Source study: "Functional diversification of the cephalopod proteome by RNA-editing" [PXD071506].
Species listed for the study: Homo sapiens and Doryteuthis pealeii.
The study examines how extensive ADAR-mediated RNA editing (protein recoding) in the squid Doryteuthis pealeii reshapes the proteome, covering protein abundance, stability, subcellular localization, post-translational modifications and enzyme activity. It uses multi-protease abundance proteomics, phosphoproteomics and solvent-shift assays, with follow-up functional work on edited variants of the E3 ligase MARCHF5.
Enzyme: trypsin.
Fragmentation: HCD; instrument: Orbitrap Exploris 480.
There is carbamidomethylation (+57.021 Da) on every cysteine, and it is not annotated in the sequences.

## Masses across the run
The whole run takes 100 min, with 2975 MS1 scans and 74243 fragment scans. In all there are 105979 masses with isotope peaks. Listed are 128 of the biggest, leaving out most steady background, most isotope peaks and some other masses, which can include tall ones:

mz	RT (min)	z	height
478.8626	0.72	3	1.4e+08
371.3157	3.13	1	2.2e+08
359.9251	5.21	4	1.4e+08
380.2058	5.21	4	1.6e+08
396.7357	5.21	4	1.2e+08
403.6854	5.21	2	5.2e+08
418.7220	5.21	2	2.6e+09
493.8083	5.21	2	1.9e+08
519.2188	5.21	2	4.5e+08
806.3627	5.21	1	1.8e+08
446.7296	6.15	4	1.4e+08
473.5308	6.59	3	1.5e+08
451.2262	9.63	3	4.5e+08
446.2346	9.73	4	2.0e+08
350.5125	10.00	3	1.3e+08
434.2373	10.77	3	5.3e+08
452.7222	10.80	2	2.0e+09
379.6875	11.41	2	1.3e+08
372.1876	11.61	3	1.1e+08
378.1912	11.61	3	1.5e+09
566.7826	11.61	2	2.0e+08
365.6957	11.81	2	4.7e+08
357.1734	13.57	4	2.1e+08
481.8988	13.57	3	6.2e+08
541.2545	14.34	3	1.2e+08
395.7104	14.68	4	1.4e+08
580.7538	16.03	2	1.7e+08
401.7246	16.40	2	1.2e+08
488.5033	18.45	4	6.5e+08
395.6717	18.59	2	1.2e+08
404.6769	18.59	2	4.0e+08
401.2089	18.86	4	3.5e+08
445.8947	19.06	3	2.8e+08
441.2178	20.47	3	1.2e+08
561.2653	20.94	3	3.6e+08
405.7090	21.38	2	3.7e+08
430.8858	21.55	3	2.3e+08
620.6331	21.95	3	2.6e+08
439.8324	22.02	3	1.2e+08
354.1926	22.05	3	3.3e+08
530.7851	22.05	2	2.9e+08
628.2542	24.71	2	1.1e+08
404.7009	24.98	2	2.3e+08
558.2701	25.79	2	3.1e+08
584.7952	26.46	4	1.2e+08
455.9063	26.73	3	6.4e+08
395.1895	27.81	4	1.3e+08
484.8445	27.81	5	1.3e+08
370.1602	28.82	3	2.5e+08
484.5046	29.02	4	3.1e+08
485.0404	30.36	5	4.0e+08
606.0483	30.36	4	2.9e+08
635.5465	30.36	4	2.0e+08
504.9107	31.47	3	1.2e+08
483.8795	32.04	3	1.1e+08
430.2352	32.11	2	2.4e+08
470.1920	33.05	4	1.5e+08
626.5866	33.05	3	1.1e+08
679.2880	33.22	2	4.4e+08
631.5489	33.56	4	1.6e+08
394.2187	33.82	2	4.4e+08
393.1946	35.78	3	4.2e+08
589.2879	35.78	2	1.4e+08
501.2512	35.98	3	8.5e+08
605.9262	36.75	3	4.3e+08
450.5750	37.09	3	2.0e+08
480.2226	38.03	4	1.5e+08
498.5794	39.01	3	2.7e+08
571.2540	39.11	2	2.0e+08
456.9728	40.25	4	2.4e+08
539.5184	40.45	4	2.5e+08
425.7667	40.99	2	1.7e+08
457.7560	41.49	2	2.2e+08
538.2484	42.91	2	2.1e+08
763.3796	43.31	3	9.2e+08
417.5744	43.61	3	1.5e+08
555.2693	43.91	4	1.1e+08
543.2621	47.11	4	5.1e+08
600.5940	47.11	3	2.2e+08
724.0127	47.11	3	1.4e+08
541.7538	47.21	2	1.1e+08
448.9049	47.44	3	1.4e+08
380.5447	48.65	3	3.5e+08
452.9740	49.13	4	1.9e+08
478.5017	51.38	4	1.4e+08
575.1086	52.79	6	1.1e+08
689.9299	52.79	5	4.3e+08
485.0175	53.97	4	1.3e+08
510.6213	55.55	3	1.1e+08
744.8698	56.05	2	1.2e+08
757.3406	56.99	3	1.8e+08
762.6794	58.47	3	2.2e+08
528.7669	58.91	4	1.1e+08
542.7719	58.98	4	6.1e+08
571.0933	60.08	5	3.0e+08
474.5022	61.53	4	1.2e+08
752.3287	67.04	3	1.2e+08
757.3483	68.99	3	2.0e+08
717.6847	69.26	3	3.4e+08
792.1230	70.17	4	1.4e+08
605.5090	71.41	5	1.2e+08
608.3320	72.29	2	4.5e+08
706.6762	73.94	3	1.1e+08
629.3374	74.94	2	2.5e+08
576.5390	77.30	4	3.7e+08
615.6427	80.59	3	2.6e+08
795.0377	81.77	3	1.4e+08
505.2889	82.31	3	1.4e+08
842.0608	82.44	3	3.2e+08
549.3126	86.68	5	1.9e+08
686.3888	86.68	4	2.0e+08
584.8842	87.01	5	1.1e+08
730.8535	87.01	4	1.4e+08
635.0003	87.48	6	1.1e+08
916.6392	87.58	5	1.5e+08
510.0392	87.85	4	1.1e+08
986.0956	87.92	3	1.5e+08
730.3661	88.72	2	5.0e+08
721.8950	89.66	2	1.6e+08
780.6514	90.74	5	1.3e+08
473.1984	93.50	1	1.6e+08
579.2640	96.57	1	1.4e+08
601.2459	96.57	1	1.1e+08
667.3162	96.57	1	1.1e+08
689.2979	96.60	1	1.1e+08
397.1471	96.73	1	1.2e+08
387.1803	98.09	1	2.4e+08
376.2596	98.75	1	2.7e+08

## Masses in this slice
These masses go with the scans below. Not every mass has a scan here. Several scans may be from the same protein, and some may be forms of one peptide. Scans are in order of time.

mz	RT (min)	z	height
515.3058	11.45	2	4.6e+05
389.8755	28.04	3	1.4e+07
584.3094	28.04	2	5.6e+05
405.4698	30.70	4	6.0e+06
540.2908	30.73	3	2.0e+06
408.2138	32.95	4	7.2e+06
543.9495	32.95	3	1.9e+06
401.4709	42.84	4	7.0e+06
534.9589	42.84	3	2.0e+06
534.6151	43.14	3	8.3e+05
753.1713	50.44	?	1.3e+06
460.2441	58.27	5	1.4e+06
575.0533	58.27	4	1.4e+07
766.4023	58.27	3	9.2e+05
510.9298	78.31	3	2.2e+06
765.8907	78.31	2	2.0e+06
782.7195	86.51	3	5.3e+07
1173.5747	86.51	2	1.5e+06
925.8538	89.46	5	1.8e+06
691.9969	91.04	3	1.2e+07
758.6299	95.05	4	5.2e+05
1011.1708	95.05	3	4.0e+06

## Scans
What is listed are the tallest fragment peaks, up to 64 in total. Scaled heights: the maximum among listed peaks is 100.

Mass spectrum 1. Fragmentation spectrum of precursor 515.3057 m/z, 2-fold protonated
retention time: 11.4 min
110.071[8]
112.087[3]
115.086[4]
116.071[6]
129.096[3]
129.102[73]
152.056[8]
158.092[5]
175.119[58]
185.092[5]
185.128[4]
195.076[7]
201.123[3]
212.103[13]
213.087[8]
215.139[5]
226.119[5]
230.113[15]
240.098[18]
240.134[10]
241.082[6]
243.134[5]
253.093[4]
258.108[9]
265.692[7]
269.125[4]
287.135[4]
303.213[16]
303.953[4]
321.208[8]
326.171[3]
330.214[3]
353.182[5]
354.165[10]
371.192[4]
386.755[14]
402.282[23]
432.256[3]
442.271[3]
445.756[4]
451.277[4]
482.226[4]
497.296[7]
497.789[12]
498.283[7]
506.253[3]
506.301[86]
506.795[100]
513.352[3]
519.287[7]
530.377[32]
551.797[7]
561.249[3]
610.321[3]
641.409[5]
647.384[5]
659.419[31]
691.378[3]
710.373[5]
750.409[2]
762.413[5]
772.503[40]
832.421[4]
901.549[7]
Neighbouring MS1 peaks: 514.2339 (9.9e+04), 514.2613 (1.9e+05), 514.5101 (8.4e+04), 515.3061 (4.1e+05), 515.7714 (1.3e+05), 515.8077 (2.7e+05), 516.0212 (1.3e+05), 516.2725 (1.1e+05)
Fragment matches: 112.087 immonium R-NH3, 158.092 y1-NH3, 175.119 y1, 215.139 internal-EL-CO, 230.113 a2, 240.098 b2-H2O, 241.082 b2-NH3, 243.134 internal-EL, 258.108 b2, 265.692 y4++, 303.213 y2, 321.208 y5-H2O++, 330.214 y5++, 353.182 b3-H2O, 354.165 b3-NH3, 371.192 b3, 386.755 y6++, 402.282 y3, 442.271 y7-H2O++, 451.277 y7++, 482.226 b4-H2O, 506.301 prec-H2O++, 506.795 prec-NH3++, 513.352 y4-NH3, 530.377 y4, 610.321 b5-H2O, 641.409 y5-H2O, 659.419 y5, 710.373 b6-NH3, 772.503 y6, 901.549 y7
Sequence: QELEKVKR
How sure: near certain
Other contenders: none

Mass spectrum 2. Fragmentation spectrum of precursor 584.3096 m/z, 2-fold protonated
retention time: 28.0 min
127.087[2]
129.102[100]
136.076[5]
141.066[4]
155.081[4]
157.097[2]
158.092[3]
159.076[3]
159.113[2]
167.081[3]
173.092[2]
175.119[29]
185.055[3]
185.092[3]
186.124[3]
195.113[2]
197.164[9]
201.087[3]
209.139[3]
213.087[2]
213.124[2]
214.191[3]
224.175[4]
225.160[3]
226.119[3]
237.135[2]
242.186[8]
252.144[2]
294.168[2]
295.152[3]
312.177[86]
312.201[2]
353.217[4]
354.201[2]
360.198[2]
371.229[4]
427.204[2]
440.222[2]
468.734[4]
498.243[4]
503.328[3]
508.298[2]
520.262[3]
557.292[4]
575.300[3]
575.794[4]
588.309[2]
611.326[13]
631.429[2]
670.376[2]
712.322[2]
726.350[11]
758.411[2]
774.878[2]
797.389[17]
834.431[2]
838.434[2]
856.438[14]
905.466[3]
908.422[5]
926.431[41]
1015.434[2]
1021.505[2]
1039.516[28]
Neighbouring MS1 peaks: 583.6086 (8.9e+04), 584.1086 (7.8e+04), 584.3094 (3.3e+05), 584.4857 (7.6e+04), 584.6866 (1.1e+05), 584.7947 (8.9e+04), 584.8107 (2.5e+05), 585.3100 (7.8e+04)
Fragment matches: 158.092 y1-NH3, 173.092 internal-EA-CO, 175.119 y1, 201.087 internal-EA, 214.191 a2, 224.175 b2-H2O, 225.160 b2-NH3, 242.186 b2, 294.168 y2-H2O, 295.152 y2-NH3, 312.177 y2, 353.217 b3-H2O, 354.201 b3-NH3, 371.229 b3, 427.204 y3, 498.243 y4, 520.262 y9++, 557.292 b5, 575.300 prec-H2O++, 575.794 prec-NH3++, 611.326 y5, 670.376 b6, 726.350 y6, 797.389 y7, 838.434 b8-H2O, 856.438 b8, 908.422 y8-H2O, 926.431 y8, 1021.505 y9-H2O, 1039.516 y9
Sequence: KLEADLADHR
How sure: near certain
Other contenders: none

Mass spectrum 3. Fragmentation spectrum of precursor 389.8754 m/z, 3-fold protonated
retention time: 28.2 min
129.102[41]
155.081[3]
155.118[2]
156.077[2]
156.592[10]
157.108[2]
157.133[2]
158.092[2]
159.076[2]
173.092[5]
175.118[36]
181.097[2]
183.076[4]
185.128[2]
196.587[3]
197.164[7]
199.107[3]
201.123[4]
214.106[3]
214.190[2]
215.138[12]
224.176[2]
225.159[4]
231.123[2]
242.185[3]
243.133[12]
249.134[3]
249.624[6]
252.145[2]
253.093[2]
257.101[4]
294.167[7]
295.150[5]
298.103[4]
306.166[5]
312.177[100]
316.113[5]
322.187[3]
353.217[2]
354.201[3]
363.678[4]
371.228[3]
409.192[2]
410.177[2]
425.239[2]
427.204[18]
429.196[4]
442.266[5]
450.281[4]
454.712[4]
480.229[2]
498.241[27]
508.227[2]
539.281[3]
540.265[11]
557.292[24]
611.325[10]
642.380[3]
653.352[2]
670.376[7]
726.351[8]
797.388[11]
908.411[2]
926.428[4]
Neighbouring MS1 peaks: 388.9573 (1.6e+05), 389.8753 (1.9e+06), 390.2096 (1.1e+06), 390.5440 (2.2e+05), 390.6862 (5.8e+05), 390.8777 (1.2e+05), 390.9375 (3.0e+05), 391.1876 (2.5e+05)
The same neutral mass as scan 2, at another charge and at about the same time. The peaks in common include that scan's y1, y2, y3, y4, y5, y6, y7 and y8.
Fragment matches: 156.592 y2++, 157.108 y1-H2O, 157.133 internal-LA-CO, 158.092 y1-NH3, 175.118 y1, 185.128 internal-LA, 214.106 y3++, 214.190 a2, 215.138 internal-LE-CO, 224.176 b2-H2O, 225.159 b2-NH3, 242.185 b2, 243.133 internal-LE, 249.624 y4++, 253.093 internal-DH, 294.167 y2-H2O, 295.150 y2-NH3, 298.103 internal-EAD-H2O, 306.166 y5++, 312.177 y2, 316.113 internal-EAD, 353.217 b3-H2O, 354.201 b3-NH3, 363.678 y6++, 371.228 b3, 409.192 y3-H2O, 410.177 y3-NH3, 425.239 b4-NH3, 427.204 y3, 429.196 internal-LEAD, 442.266 b4, 454.712 y8-H2O++, 480.229 y4-H2O, 498.241 y4, 539.281 b5-H2O, 540.265 b5-NH3, 557.292 b5, 611.325 y5, 642.380 a6, 653.352 b6-NH3, 670.376 b6, 726.351 y6, 797.388 y7, 908.411 y8-H2O, 926.428 y8
Sequence: KLEADLADHR
How sure: near certain
Other contenders: none

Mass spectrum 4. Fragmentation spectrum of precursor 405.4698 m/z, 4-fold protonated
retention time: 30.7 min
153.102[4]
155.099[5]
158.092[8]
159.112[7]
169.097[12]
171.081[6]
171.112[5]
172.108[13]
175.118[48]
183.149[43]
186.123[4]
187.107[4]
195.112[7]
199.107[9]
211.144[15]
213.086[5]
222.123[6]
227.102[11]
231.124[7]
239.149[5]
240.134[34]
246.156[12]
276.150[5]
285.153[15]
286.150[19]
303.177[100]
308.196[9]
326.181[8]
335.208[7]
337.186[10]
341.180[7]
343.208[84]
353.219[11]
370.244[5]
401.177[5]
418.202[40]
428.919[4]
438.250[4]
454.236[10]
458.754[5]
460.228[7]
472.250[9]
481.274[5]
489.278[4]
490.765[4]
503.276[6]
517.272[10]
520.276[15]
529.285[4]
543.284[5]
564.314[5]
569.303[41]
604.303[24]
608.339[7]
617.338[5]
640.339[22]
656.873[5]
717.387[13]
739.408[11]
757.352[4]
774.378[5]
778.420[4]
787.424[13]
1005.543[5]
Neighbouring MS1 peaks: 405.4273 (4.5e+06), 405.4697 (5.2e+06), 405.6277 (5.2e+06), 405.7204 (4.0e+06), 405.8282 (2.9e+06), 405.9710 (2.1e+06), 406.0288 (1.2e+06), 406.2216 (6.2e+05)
Fragment matches: 158.092 y1-NH3, 175.118 y1, 239.149 b2-H2O, 240.134 b2-NH3, 286.150 y2-NH3, 303.177 y2, 353.219 b3-NH3, 370.244 b3, 401.177 y3-NH3, 418.202 y3, 481.274 b4-NH3, 517.272 y4, 543.284 b9-NH3++, 604.303 y5, 717.387 y6, 757.352 b6-NH3, 774.378 b6
Sequence: QKLQM(ox)EKLSVDQR
How sure: near certain
Other contenders: none

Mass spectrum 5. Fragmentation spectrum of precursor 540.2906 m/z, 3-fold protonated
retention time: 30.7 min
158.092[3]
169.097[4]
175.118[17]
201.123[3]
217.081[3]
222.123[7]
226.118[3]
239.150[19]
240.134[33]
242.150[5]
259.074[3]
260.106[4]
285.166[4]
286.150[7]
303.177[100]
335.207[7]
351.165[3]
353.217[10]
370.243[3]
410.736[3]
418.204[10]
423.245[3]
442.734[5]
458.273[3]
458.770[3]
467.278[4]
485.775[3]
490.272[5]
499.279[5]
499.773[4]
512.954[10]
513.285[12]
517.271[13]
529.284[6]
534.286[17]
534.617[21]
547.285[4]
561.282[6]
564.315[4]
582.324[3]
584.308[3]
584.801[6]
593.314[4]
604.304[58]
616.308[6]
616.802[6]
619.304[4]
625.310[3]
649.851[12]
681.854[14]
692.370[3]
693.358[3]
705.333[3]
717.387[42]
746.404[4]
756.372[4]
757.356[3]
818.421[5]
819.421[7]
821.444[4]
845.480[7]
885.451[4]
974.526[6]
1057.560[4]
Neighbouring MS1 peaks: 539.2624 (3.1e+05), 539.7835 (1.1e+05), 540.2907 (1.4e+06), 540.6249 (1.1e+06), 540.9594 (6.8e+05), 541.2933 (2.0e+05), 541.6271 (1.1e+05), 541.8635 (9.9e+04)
Same neutral mass as scan 4, in a different charge state and at about the same time. Recurring here: scan 4's b3, y1, y2, y3, y4, y5 and y6.
Fragment matches: 158.092 y1-NH3, 175.118 y1, 201.123 internal-LS, 239.150 b2-H2O, 240.134 b2-NH3, 242.150 internal-LQ, 285.166 y2-H2O, 286.150 y2-NH3, 303.177 y2, 353.217 b3-NH3, 370.243 b3, 418.204 y3, 423.245 y7++, 442.734 b7-H2O++, 499.279 b8-H2O++, 499.773 b8-NH3++, 517.271 y4, 529.284 y9-CH4SO++, 534.286 prec-H2O+++, 534.617 prec-NH3+++, 561.282 y9++, 593.314 y10-CH4SO++, 604.304 y5, 616.308 y10-H2O++, 616.802 y10-NH3++, 625.310 y10++, 649.851 y11-CH4SO++, 681.854 y11++, 717.387 y6, 756.372 b6-H2O, 757.356 b6-NH3, 845.480 y7, 885.451 b7-NH3, 974.526 y8, 1057.560 y9-CH4SO
Sequence: QKLQM(ox)EKLSVDQR
How sure: near certain
Other contenders: none

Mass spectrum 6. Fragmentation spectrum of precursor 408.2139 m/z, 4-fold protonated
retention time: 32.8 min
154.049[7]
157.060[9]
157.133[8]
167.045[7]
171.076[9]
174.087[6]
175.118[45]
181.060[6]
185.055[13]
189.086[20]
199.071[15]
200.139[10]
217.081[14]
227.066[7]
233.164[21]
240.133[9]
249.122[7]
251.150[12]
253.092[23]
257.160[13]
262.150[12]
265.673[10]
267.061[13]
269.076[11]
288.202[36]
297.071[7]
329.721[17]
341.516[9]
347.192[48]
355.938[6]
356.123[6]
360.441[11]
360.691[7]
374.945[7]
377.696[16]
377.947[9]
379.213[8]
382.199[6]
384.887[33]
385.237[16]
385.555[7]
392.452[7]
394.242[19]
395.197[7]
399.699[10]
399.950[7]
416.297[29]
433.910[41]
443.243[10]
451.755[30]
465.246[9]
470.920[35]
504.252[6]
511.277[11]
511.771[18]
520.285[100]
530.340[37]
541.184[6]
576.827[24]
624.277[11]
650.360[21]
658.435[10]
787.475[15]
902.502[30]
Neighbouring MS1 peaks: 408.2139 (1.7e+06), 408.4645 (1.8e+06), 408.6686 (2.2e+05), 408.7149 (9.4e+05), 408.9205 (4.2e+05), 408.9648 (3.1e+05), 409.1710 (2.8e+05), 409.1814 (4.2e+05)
Fragment matches: 174.087 a2, 175.118 y1, 185.055 b2-NH3, 189.086 internal-SE-CO, 199.071 internal-SE-H2O, 200.139 y3-NH3++, 217.081 internal-SE, 251.150 internal-LH, 253.092 internal-HD, 257.160 y4-NH3++, 265.673 y4++, 288.202 y2, 329.721 y5++, 347.192 y8+++, 384.887 y9+++, 385.237 y6-H2O++, 394.242 y6++, 416.297 y3, 433.910 y10+++, 443.243 y7-NH3++, 451.755 y7++, 511.277 y8-H2O++, 511.771 y8-NH3++, 520.285 y8++, 530.340 y4, 576.827 y9++, 650.360 y10++, 658.435 y5, 787.475 y6, 902.502 y7
Sequence: NSEFLHDEKNKLR
How sure: near certain
Other contenders: none

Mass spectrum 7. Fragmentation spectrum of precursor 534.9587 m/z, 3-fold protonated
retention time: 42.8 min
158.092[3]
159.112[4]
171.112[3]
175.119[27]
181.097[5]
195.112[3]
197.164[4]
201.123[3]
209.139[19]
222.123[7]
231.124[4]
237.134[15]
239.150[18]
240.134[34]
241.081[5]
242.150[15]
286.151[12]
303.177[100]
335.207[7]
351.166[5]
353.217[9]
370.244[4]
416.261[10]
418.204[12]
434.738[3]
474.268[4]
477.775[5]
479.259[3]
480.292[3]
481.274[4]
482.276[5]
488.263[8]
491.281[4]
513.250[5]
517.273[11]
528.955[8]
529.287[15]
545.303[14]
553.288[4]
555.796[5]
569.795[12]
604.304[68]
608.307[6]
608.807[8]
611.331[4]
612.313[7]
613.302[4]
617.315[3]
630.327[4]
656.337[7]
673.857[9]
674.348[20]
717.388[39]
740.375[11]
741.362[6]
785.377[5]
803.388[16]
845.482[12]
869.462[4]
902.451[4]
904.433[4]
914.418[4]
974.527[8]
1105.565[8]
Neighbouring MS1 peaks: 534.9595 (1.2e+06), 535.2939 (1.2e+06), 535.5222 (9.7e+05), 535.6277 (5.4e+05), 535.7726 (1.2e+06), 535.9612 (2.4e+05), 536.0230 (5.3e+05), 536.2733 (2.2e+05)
Against scan 5, this peptide measures about 16.00 Da lighter. The peaks in common include that scan's y1, y2, y3, y4, y5, y6, y7 and y8. Shifted by that mass, divided by the ion's charge: scan 5's y9++ to 553.288, y10++ to 617.315, y11++ to 673.857.
Fragment matches: 158.092 y1-NH3, 175.119 y1, 201.123 internal-LS, 239.150 b2-H2O, 240.134 b2-NH3, 242.150 internal-LQ, 286.151 y2-NH3, 303.177 y2, 353.217 b3-NH3, 370.244 b3, 418.204 y3, 434.738 b7-H2O++, 480.292 b4-H2O, 481.274 b4-NH3, 491.281 b8-H2O++, 517.273 y4, 528.955 prec-H2O+++, 529.287 prec-NH3+++, 553.288 y9++, 604.304 y5, 608.307 y10-H2O++, 608.807 y10-NH3++, 611.331 b5-H2O, 612.313 b5-NH3, 617.315 y10++, 673.857 y11++, 717.388 y6, 740.375 b6-H2O, 741.362 b6-NH3, 845.482 y7, 974.527 y8, 1105.565 y9
Sequence: QKLQMEKLSVDQR
How sure: near certain
Other contenders: none

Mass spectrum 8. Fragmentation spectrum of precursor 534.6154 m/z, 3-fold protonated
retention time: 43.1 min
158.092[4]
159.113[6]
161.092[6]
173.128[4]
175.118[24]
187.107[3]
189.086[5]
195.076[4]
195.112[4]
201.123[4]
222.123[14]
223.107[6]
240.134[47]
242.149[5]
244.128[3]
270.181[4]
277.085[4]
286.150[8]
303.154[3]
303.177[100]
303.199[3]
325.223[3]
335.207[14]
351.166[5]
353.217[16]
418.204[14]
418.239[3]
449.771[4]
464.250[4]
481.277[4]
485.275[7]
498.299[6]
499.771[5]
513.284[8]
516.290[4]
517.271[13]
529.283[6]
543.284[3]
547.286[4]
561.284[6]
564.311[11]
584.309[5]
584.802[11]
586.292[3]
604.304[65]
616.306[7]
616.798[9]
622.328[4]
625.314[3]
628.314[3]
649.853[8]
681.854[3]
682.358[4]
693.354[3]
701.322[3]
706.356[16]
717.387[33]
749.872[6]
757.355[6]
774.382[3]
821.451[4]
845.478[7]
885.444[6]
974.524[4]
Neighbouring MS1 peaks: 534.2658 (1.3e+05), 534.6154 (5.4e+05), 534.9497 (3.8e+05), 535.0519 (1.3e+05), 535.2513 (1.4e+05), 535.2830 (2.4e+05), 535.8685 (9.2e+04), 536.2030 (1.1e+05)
Against scan 5, this peptide measures about 17.03 Da lighter. Recurring here: scan 5's y4, y5, y6, y7, y8, y9++, y10++ and y11++. Shifted by that mass: scan 5's b3 to 353.217.
Fragment matches: 158.092 y1-NH3, 159.113 internal-SV-CO, 173.128 internal-LS-CO, 175.118 y1, 187.107 internal-SV, 201.123 internal-LS, 222.123 b2-H2O, 223.107 b2-NH3, 240.134 b2, 242.149 internal-LQ, 277.085 internal-M(ox)E, 286.150 y2-NH3, 303.177 y2, 325.223 a3, 335.207 b3-H2O, 353.217 b3, 418.204 y3, 464.250 b4-NH3, 481.277 b4, 499.771 b8++, 513.284 prec-CH4SO+++, 517.271 y4, 529.283 y9-CH4SO++, 543.284 b9++, 561.284 y9++, 564.311 b5-CH4SO, 584.309 b10-NH3++, 586.292 y5-H2O, 604.304 y5, 616.306 y10-H2O++, 616.798 y10-NH3++, 625.314 y10++, 628.314 b5, 649.853 y11-CH4SO++, 681.854 y11++, 682.358 y11++ 13C, 693.354 b6-CH4SO, 717.387 y6, 757.355 b6, 821.451 b7-CH4SO, 845.478 y7, 885.444 b7, 974.524 y8
Sequence: (pyro)-QKLQM(ox)EKLSVDQR
How sure: near certain
Other contenders: none

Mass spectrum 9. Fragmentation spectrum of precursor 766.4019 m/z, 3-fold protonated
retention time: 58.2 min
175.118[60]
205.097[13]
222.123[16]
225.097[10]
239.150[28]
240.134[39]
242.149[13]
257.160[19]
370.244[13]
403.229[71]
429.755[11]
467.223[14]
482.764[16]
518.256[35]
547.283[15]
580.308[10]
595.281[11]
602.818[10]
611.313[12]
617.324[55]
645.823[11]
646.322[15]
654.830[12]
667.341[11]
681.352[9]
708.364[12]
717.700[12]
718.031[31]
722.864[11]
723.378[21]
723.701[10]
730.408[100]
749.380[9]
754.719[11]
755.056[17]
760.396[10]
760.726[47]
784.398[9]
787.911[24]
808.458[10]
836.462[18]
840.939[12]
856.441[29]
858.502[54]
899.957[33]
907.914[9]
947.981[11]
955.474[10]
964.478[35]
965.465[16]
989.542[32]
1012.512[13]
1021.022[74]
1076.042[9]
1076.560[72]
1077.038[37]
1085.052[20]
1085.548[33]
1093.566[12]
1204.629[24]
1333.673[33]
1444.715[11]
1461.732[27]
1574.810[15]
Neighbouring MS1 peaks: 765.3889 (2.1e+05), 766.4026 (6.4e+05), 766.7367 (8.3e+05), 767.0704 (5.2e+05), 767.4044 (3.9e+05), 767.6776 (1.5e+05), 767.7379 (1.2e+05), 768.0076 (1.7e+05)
Fragment matches: 175.118 y1, 225.097 internal-SH, 239.150 b2-H2O, 240.134 b2-NH3, 242.149 internal-QL, 257.160 b2, 370.244 b3, 403.229 y3, 429.755 y7++, 467.223 internal-LESH, 482.764 b8++, 518.256 y4, 547.283 b9++, 602.818 y10++, 611.313 b10++, 617.324 y5, 645.823 b11-H2O++, 646.322 b11-NH3++, 654.830 b11++, 667.341 y11++, 723.378 b6, 723.701 y18+++, 730.408 y6, 760.396 prec-H2O+++, 760.726 prec-NH3+++, 784.398 b13++, 787.911 y13++, 836.462 b7, 840.939 b14++, 856.441 y14++, 858.502 y7, 899.957 y15++, 947.981 b16++, 955.474 y16-H2O++, 964.478 y16++, 989.542 y8, 1012.512 y17-NH3++, 1021.022 y17++, 1076.042 y18-H2O++, 1085.052 y18++, 1085.548 y18++ 13C, 1093.566 b9, 1204.629 y10, 1333.673 y11, 1444.715 y12-NH3, 1461.732 y12, 1574.810 y13
Sequence: KQLESHLQEQSMKLVDVER
How sure: near certain
Other contenders: none

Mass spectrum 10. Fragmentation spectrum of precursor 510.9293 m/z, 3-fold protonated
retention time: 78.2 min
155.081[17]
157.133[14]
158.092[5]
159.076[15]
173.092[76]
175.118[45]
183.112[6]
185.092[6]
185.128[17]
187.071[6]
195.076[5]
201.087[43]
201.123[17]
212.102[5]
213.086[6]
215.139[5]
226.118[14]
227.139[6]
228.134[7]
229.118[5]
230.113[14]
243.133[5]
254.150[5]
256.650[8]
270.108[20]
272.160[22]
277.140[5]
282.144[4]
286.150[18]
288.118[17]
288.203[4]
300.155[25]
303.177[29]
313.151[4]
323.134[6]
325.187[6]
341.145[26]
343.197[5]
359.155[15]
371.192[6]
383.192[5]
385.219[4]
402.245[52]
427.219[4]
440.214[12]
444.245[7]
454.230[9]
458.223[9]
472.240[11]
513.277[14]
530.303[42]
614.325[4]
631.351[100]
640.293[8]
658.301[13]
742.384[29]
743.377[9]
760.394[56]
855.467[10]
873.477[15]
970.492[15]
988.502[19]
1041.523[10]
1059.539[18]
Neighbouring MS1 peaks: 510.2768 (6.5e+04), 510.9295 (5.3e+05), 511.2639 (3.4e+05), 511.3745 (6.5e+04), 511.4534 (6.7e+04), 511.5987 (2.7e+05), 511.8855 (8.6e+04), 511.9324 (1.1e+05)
Fragment matches: 157.133 internal-AL-CO, 158.092 y1-NH3, 159.076 internal-SA, 173.092 a2, 175.118 y1, 185.128 internal-AL, 187.071 internal-AD, 201.087 b2, 201.123 internal-DL-CO, 212.102 internal-TQ-H2O, 215.139 internal-LE-CO, 228.134 internal-QV, 229.118 internal-DL, 230.113 internal-TQ, 243.133 internal-LE, 254.150 internal-SAL-H2O, 270.108 b3-H2O, 272.160 internal-SAL, 286.150 y2-NH3, 288.118 b3, 300.155 internal-LAD, 303.177 y2, 341.145 b4-H2O, 343.197 internal-SALA, 359.155 b4, 371.192 internal-ALAD, 385.219 y3-NH3, 402.245 y3, 444.245 a5, 454.230 b5-H2O, 458.223 internal-ETQV, 472.240 b5, 513.277 y4-NH3, 530.303 y4, 614.325 y5-NH3, 631.351 y5, 640.293 b7-H2O, 658.301 b7, 742.384 y6-H2O, 760.394 y6, 855.467 y7-H2O, 873.477 y7, 970.492 y8-H2O, 988.502 y8, 1041.523 y9-H2O, 1059.539 y9
Sequence: AESALADLETQVQR
How sure: near certain
Other contenders: none

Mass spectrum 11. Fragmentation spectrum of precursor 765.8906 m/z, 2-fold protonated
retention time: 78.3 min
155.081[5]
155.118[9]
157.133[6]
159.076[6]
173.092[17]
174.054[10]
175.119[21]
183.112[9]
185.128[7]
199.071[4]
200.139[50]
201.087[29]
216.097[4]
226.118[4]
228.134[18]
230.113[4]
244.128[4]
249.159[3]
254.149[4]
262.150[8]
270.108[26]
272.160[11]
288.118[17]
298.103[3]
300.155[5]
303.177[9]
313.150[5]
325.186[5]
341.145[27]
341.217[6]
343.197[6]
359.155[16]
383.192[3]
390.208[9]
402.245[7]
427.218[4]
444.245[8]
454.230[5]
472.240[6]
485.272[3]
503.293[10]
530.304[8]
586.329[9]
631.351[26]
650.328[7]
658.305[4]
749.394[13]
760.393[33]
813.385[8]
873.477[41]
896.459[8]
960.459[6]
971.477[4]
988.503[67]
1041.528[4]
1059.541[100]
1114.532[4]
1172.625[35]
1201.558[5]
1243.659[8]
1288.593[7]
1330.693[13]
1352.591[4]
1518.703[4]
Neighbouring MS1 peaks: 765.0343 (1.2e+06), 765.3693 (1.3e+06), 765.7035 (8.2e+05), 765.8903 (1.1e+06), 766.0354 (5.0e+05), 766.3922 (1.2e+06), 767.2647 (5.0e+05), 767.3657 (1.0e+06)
Same neutral mass as scan 10, at another charge and at about the same time. The peaks in common include scan 10's y2, y3, y4, y5, y6, y7, y8 and y9.
Fragment matches: 157.133 internal-AL-CO, 159.076 internal-SA, 173.092 a2, 175.119 y1, 185.128 internal-AL, 200.139 internal-QV-CO, 201.087 b2, 228.134 internal-QV, 230.113 internal-TQ, 254.149 internal-SAL-H2O, 270.108 b3-H2O, 272.160 internal-SAL, 288.118 b3, 300.155 internal-LAD, 303.177 y2, 341.145 b4-H2O, 343.197 internal-SALA, 359.155 b4, 402.245 y3, 444.245 a5, 454.230 b5-H2O, 472.240 b5, 530.304 y4, 631.351 y5, 658.305 b7, 760.393 y6, 873.477 y7, 971.477 y8-NH3, 988.503 y8, 1041.528 y9-H2O, 1059.541 y9, 1172.625 y10, 1243.659 y11, 1330.693 y12
Sequence: AESALADLETQVQR
How sure: near certain
Other contenders: none

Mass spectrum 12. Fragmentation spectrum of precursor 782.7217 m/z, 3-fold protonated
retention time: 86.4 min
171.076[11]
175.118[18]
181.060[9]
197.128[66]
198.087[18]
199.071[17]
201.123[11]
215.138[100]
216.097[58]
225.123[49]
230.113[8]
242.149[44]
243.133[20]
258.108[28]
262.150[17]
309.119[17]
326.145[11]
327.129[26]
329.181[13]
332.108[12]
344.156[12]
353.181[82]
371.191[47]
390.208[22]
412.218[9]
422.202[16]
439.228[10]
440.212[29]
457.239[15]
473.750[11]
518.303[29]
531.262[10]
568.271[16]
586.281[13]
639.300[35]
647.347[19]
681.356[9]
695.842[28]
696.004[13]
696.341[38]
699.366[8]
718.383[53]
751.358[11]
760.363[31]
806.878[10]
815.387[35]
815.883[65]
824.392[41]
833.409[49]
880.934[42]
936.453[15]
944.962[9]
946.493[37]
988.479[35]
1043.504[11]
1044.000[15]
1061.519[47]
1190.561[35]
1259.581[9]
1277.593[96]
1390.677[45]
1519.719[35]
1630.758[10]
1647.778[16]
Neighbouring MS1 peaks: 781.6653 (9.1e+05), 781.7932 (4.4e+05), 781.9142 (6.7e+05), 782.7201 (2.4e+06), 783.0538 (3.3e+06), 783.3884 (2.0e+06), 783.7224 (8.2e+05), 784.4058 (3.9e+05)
Fragment matches: 175.118 y1, 198.087 internal-QS-H2O, 201.123 internal-LS, 215.138 a2, 216.097 internal-QS, 225.123 b2-H2O, 230.113 internal-QE-CO, 242.149 internal-LQ, 243.133 b2, 258.108 internal-QE, 262.150 y2, 326.145 internal-QSQ-H2O, 329.181 internal-LQS, 332.108 internal-SED, 344.156 internal-QSQ, 353.181 b3-H2O, 371.191 b3, 390.208 y3, 440.212 b4-H2O, 457.239 internal-LQSQ, 473.750 y8++, 518.303 y4, 531.262 y9++, 568.271 b5-H2O, 586.281 b5, 639.300 y11++, 647.347 y5, 681.356 b6-H2O, 695.842 y12++, 696.341 y12++ 13C, 699.366 b6, 718.383 y6, 751.358 y13-H2O++, 760.363 y13++, 815.883 y14-NH3++, 824.392 y14++, 833.409 y7, 880.934 y15++, 936.453 y16-NH3++, 944.962 y16++, 946.493 y8, 988.479 y17++, 1043.504 y9-H2O, 1044.000 y18-NH3++, 1061.519 y9, 1190.561 y10, 1259.581 y11-H2O, 1277.593 y11, 1390.677 y12, 1519.719 y13, 1630.758 y14-NH3, 1647.778 y14
Sequence: ELQSQIQELSEDLDAEKQSR
How sure: near certain
Other contenders: none

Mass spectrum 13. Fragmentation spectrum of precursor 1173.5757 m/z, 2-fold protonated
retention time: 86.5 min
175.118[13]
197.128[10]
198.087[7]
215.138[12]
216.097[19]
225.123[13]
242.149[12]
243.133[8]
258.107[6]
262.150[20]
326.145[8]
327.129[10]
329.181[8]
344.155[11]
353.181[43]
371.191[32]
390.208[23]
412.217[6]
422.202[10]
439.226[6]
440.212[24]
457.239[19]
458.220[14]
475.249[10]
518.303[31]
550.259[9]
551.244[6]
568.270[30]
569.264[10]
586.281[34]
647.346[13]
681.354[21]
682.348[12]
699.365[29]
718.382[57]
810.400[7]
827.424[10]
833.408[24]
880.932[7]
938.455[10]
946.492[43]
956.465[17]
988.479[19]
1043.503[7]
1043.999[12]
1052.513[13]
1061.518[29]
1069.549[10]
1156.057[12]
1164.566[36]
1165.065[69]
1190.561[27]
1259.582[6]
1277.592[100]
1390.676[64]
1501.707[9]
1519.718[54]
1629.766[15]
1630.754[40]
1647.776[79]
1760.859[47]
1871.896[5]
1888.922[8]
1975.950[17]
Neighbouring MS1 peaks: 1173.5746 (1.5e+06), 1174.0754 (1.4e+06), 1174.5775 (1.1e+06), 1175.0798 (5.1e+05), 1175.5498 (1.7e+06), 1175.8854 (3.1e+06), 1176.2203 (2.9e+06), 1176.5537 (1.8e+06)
Same neutral mass as scan 12, in a different charge state and at about the same time. Shared peaks include scan 12's y9, y10, y11, y12, y13, y14, y15++ and y17++.
Fragment matches: 175.118 y1, 198.087 internal-QS-H2O, 215.138 a2, 216.097 internal-QS, 225.123 b2-H2O, 242.149 internal-LQ, 243.133 b2, 258.107 internal-QE, 262.150 y2, 326.145 internal-QSQ-H2O, 329.181 internal-LQS, 344.155 internal-QSQ, 353.181 b3-H2O, 371.191 b3, 390.208 y3, 440.212 b4-H2O, 457.239 internal-LQSQ, 458.220 b4, 518.303 y4, 568.270 b5-H2O, 586.281 b5, 647.346 y5, 681.354 b6-H2O, 699.365 b6, 718.382 y6, 810.400 b7-NH3, 827.424 b7, 833.408 y7, 880.932 y15++, 938.455 b8-H2O, 946.492 y8, 956.465 b8, 988.479 y17++, 1043.503 y9-H2O, 1043.999 y18-NH3++, 1052.513 y18++, 1061.518 y9, 1069.549 b9, 1164.566 prec-H2O++, 1165.065 prec-NH3++, 1190.561 y10, 1259.582 y11-H2O, 1277.592 y11, 1390.676 y12, 1501.707 y13-H2O, 1519.718 y13, 1629.766 y14-H2O, 1630.754 y14-NH3, 1647.776 y14, 1760.859 y15, 1871.896 y16-NH3, 1888.922 y16, 1975.950 y17
Sequence: ELQSQIQELSEDLDAEKQSR
How sure: near certain
Other contenders: none

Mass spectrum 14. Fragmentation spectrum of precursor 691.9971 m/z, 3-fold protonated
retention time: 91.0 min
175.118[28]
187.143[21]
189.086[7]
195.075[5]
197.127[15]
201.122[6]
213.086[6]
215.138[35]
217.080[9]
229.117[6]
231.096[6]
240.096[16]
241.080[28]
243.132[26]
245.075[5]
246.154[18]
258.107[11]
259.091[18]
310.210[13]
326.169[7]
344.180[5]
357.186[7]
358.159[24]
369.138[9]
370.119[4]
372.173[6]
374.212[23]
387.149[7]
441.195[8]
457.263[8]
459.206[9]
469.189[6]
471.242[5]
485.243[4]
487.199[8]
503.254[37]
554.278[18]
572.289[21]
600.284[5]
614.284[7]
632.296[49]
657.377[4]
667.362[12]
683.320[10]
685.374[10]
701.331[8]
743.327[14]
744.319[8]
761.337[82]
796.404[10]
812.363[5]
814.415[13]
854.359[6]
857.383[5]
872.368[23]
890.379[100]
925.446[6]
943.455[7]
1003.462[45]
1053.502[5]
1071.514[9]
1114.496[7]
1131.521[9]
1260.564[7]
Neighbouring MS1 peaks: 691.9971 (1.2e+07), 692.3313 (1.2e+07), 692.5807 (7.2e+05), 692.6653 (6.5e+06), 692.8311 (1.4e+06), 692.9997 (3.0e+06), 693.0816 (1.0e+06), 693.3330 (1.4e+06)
Fragment matches: 175.118 y1, 187.143 a2, 197.127 b2-H2O, 201.122 internal-DL-CO, 215.138 b2, 217.080 internal-ED-CO, 229.117 internal-DL, 231.096 internal-EE-CO, 240.096 internal-EQ-H2O, 241.080 internal-EE-H2O, 243.132 internal-IE, 245.075 internal-ED, 246.154 y2, 258.107 internal-EQ, 259.091 internal-EE, 310.210 b3-H2O, 326.169 internal-TIE-H2O, 344.180 internal-TIE, 357.186 y3-NH3, 358.159 internal-IED, 369.138 internal-EEQ-H2O, 372.173 internal-LEE, 374.212 y3, 387.149 internal-EEQ, 457.263 b4, 459.206 internal-TIED, 471.242 internal-IEDL, 485.243 y4-H2O, 487.199 internal-EDLE, 503.254 y4, 554.278 b5-H2O, 572.289 b5, 614.284 y5-H2O, 632.296 y5, 657.377 a6, 667.362 b6-H2O, 685.374 b6, 743.327 y6-H2O, 761.337 y6, 796.404 b7-H2O, 814.415 b7, 872.368 y7-H2O, 890.379 y7, 925.446 b8-H2O, 943.455 b8, 1003.462 y8, 1053.502 b9-H2O, 1071.514 b9, 1114.496 y9-NH3, 1131.521 y9, 1260.564 y10
Sequence: LTIEDLEEQLEEEEQAR
How sure: near certain
Other contenders: none

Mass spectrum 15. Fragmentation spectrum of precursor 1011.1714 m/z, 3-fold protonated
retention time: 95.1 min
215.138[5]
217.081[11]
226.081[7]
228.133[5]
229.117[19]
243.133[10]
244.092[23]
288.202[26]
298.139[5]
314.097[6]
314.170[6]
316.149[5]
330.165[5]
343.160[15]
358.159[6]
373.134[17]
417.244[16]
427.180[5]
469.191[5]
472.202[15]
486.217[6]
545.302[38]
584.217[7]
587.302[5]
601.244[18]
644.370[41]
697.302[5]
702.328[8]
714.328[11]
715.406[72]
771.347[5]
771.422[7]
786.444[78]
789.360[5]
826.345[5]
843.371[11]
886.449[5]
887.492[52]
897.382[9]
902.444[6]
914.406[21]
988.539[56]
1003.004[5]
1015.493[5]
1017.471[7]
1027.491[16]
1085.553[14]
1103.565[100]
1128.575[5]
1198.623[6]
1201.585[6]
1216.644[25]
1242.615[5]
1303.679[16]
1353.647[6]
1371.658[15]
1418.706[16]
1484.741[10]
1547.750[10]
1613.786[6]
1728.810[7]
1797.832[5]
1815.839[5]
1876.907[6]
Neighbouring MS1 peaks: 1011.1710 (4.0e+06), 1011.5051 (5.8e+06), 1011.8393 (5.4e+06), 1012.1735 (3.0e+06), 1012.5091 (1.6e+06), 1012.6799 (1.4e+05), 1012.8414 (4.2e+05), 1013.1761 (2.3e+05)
Fragment matches: 215.138 internal-EL-CO, 217.081 internal-SE, 226.081 internal-NE-H2O, 228.133 internal-LN, 229.117 b2, 243.133 internal-EL, 244.092 internal-NE, 288.202 y2, 298.139 internal-DSL-H2O, 314.170 internal-LEA, 316.149 internal-DSL, 330.165 internal-SEL, 343.160 b3, 358.159 internal-LED, 373.134 internal-NEE, 417.244 y3, 472.202 b4, 486.217 internal-LNEE, 545.302 y4, 584.217 b5-NH3, 601.244 b5, 644.370 y5, 697.302 b6-NH3, 714.328 b6, 715.406 y6, 786.444 y7, 826.345 b7-NH3, 843.371 b7, 887.492 y8, 897.382 b8-NH3, 914.406 b8, 988.539 y9, 1003.004 y18++, 1027.491 b9, 1085.553 y10-H2O, 1103.565 y10, 1216.644 y11, 1242.615 b11, 1303.679 y12, 1353.647 b12-H2O, 1371.658 b12, 1418.706 y13, 1484.741 b13, 1547.750 y14, 1613.786 b14, 1728.810 b15, 1797.832 b16-H2O, 1815.839 b16, 1876.907 y17
Sequence: DLNEELEALKSELEDSLDTTAAVQELR
How sure: near certain
Other contenders: none

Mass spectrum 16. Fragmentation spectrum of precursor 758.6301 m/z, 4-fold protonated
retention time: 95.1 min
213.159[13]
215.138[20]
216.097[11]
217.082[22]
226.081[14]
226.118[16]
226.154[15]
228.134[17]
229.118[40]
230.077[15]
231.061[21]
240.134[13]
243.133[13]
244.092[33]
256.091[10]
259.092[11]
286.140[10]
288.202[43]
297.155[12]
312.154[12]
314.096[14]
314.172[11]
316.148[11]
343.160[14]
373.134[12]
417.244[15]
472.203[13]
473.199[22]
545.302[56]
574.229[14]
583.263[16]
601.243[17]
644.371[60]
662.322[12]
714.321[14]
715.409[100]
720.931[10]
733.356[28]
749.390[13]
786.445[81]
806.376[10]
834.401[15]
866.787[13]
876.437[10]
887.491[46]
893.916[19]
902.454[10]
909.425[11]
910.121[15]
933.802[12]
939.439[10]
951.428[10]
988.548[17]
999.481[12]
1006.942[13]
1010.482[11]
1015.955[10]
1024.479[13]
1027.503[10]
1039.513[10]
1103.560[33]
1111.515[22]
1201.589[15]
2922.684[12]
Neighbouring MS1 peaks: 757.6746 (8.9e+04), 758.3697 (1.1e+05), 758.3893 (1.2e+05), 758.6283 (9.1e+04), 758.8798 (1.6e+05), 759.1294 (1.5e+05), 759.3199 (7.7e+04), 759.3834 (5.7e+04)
The same neutral mass as scan 15, at another charge and at about the same time. Recurring here: that scan's y2, y3, y4, y5, y6, y7, y8 and y10.
Fragment matches: 215.138 internal-EL-CO, 216.097 internal-NE-CO, 217.082 internal-SE, 226.081 internal-NE-H2O, 228.134 internal-LN, 229.118 b2, 243.133 internal-EL, 244.092 internal-NE, 259.092 internal-EE, 288.202 y2, 314.172 y5-NH3++, 316.148 internal-DSL, 343.160 b3, 373.134 internal-NEE, 417.244 y3, 472.203 b4, 545.302 y4, 601.243 b5, 644.371 y5, 714.321 b6, 715.409 y6, 786.445 y7, 887.491 y8, 1103.560 y10
Sequence: DLNEELEALKSELEDSLDTTAAVQELR
How sure: near certain
Other contenders: none

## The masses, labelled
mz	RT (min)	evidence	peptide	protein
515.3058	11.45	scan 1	QELEKVKR	Non-muscle myosin II heavy chain (Q8SWQ7)
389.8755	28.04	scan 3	KLEADLADHR	Non-muscle myosin II heavy chain (Q8SWQ7)
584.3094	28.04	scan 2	KLEADLADHR	Non-muscle myosin II heavy chain (Q8SWQ7)
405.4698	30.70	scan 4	QKLQM(ox)EKLSVDQR	Non-muscle myosin II heavy chain (Q8SWQ7)
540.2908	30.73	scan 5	QKLQM(ox)EKLSVDQR	Non-muscle myosin II heavy chain (Q8SWQ7)
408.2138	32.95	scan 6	NSEFLHDEKNKLR	Non-muscle myosin II heavy chain (Q8SWQ7)
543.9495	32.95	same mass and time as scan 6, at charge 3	NSEFLHDEKNKLR	Non-muscle myosin II heavy chain (Q8SWQ7)
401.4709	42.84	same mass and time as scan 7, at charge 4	QKLQMEKLSVDQR	Non-muscle myosin II heavy chain (Q8SWQ7)
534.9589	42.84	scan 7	QKLQMEKLSVDQR	Non-muscle myosin II heavy chain (Q8SWQ7)
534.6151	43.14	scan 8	(pyro)-QKLQM(ox)EKLSVDQR	Non-muscle myosin II heavy chain (Q8SWQ7)
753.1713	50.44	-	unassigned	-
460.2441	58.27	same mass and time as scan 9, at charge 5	KQLESHLQEQSMKLVDVER	Non-muscle myosin II heavy chain (Q8SWQ7)
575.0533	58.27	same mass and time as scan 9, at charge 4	KQLESHLQEQSMKLVDVER	Non-muscle myosin II heavy chain (Q8SWQ7)
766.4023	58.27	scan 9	KQLESHLQEQSMKLVDVER	Non-muscle myosin II heavy chain (Q8SWQ7)
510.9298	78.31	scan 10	AESALADLETQVQR	Non-muscle myosin II heavy chain (Q8SWQ7)
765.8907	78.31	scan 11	AESALADLETQVQR	Non-muscle myosin II heavy chain (Q8SWQ7)
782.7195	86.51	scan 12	ELQSQIQELSEDLDAEKQSR	Non-muscle myosin II heavy chain (Q8SWQ7)
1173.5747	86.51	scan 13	ELQSQIQELSEDLDAEKQSR	Non-muscle myosin II heavy chain (Q8SWQ7)
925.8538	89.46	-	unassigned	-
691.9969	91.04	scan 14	LTIEDLEEQLEEEEQAR	Non-muscle myosin II heavy chain (Q8SWQ7)
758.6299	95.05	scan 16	DLNEELEALKSELEDSLDTTAAVQELR	Non-muscle myosin II heavy chain (Q8SWQ7)
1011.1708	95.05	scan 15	DLNEELEALKSELEDSLDTTAAVQELR	Non-muscle myosin II heavy chain (Q8SWQ7)

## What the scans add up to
- Scans 1, 2, 3, 4, 5, 6, 7, 8, 9, 10, 11, 12, 13, 14, 15 and 16: 9 peptides of Non-muscle myosin II heavy chain (Q8SWQ7, Doryteuthis pealeii). These scans cover residues 938-980, 1033-1046, 1052-1069, 1116-1135, 1144-1170 and 1256-1274 of its 1964 residues.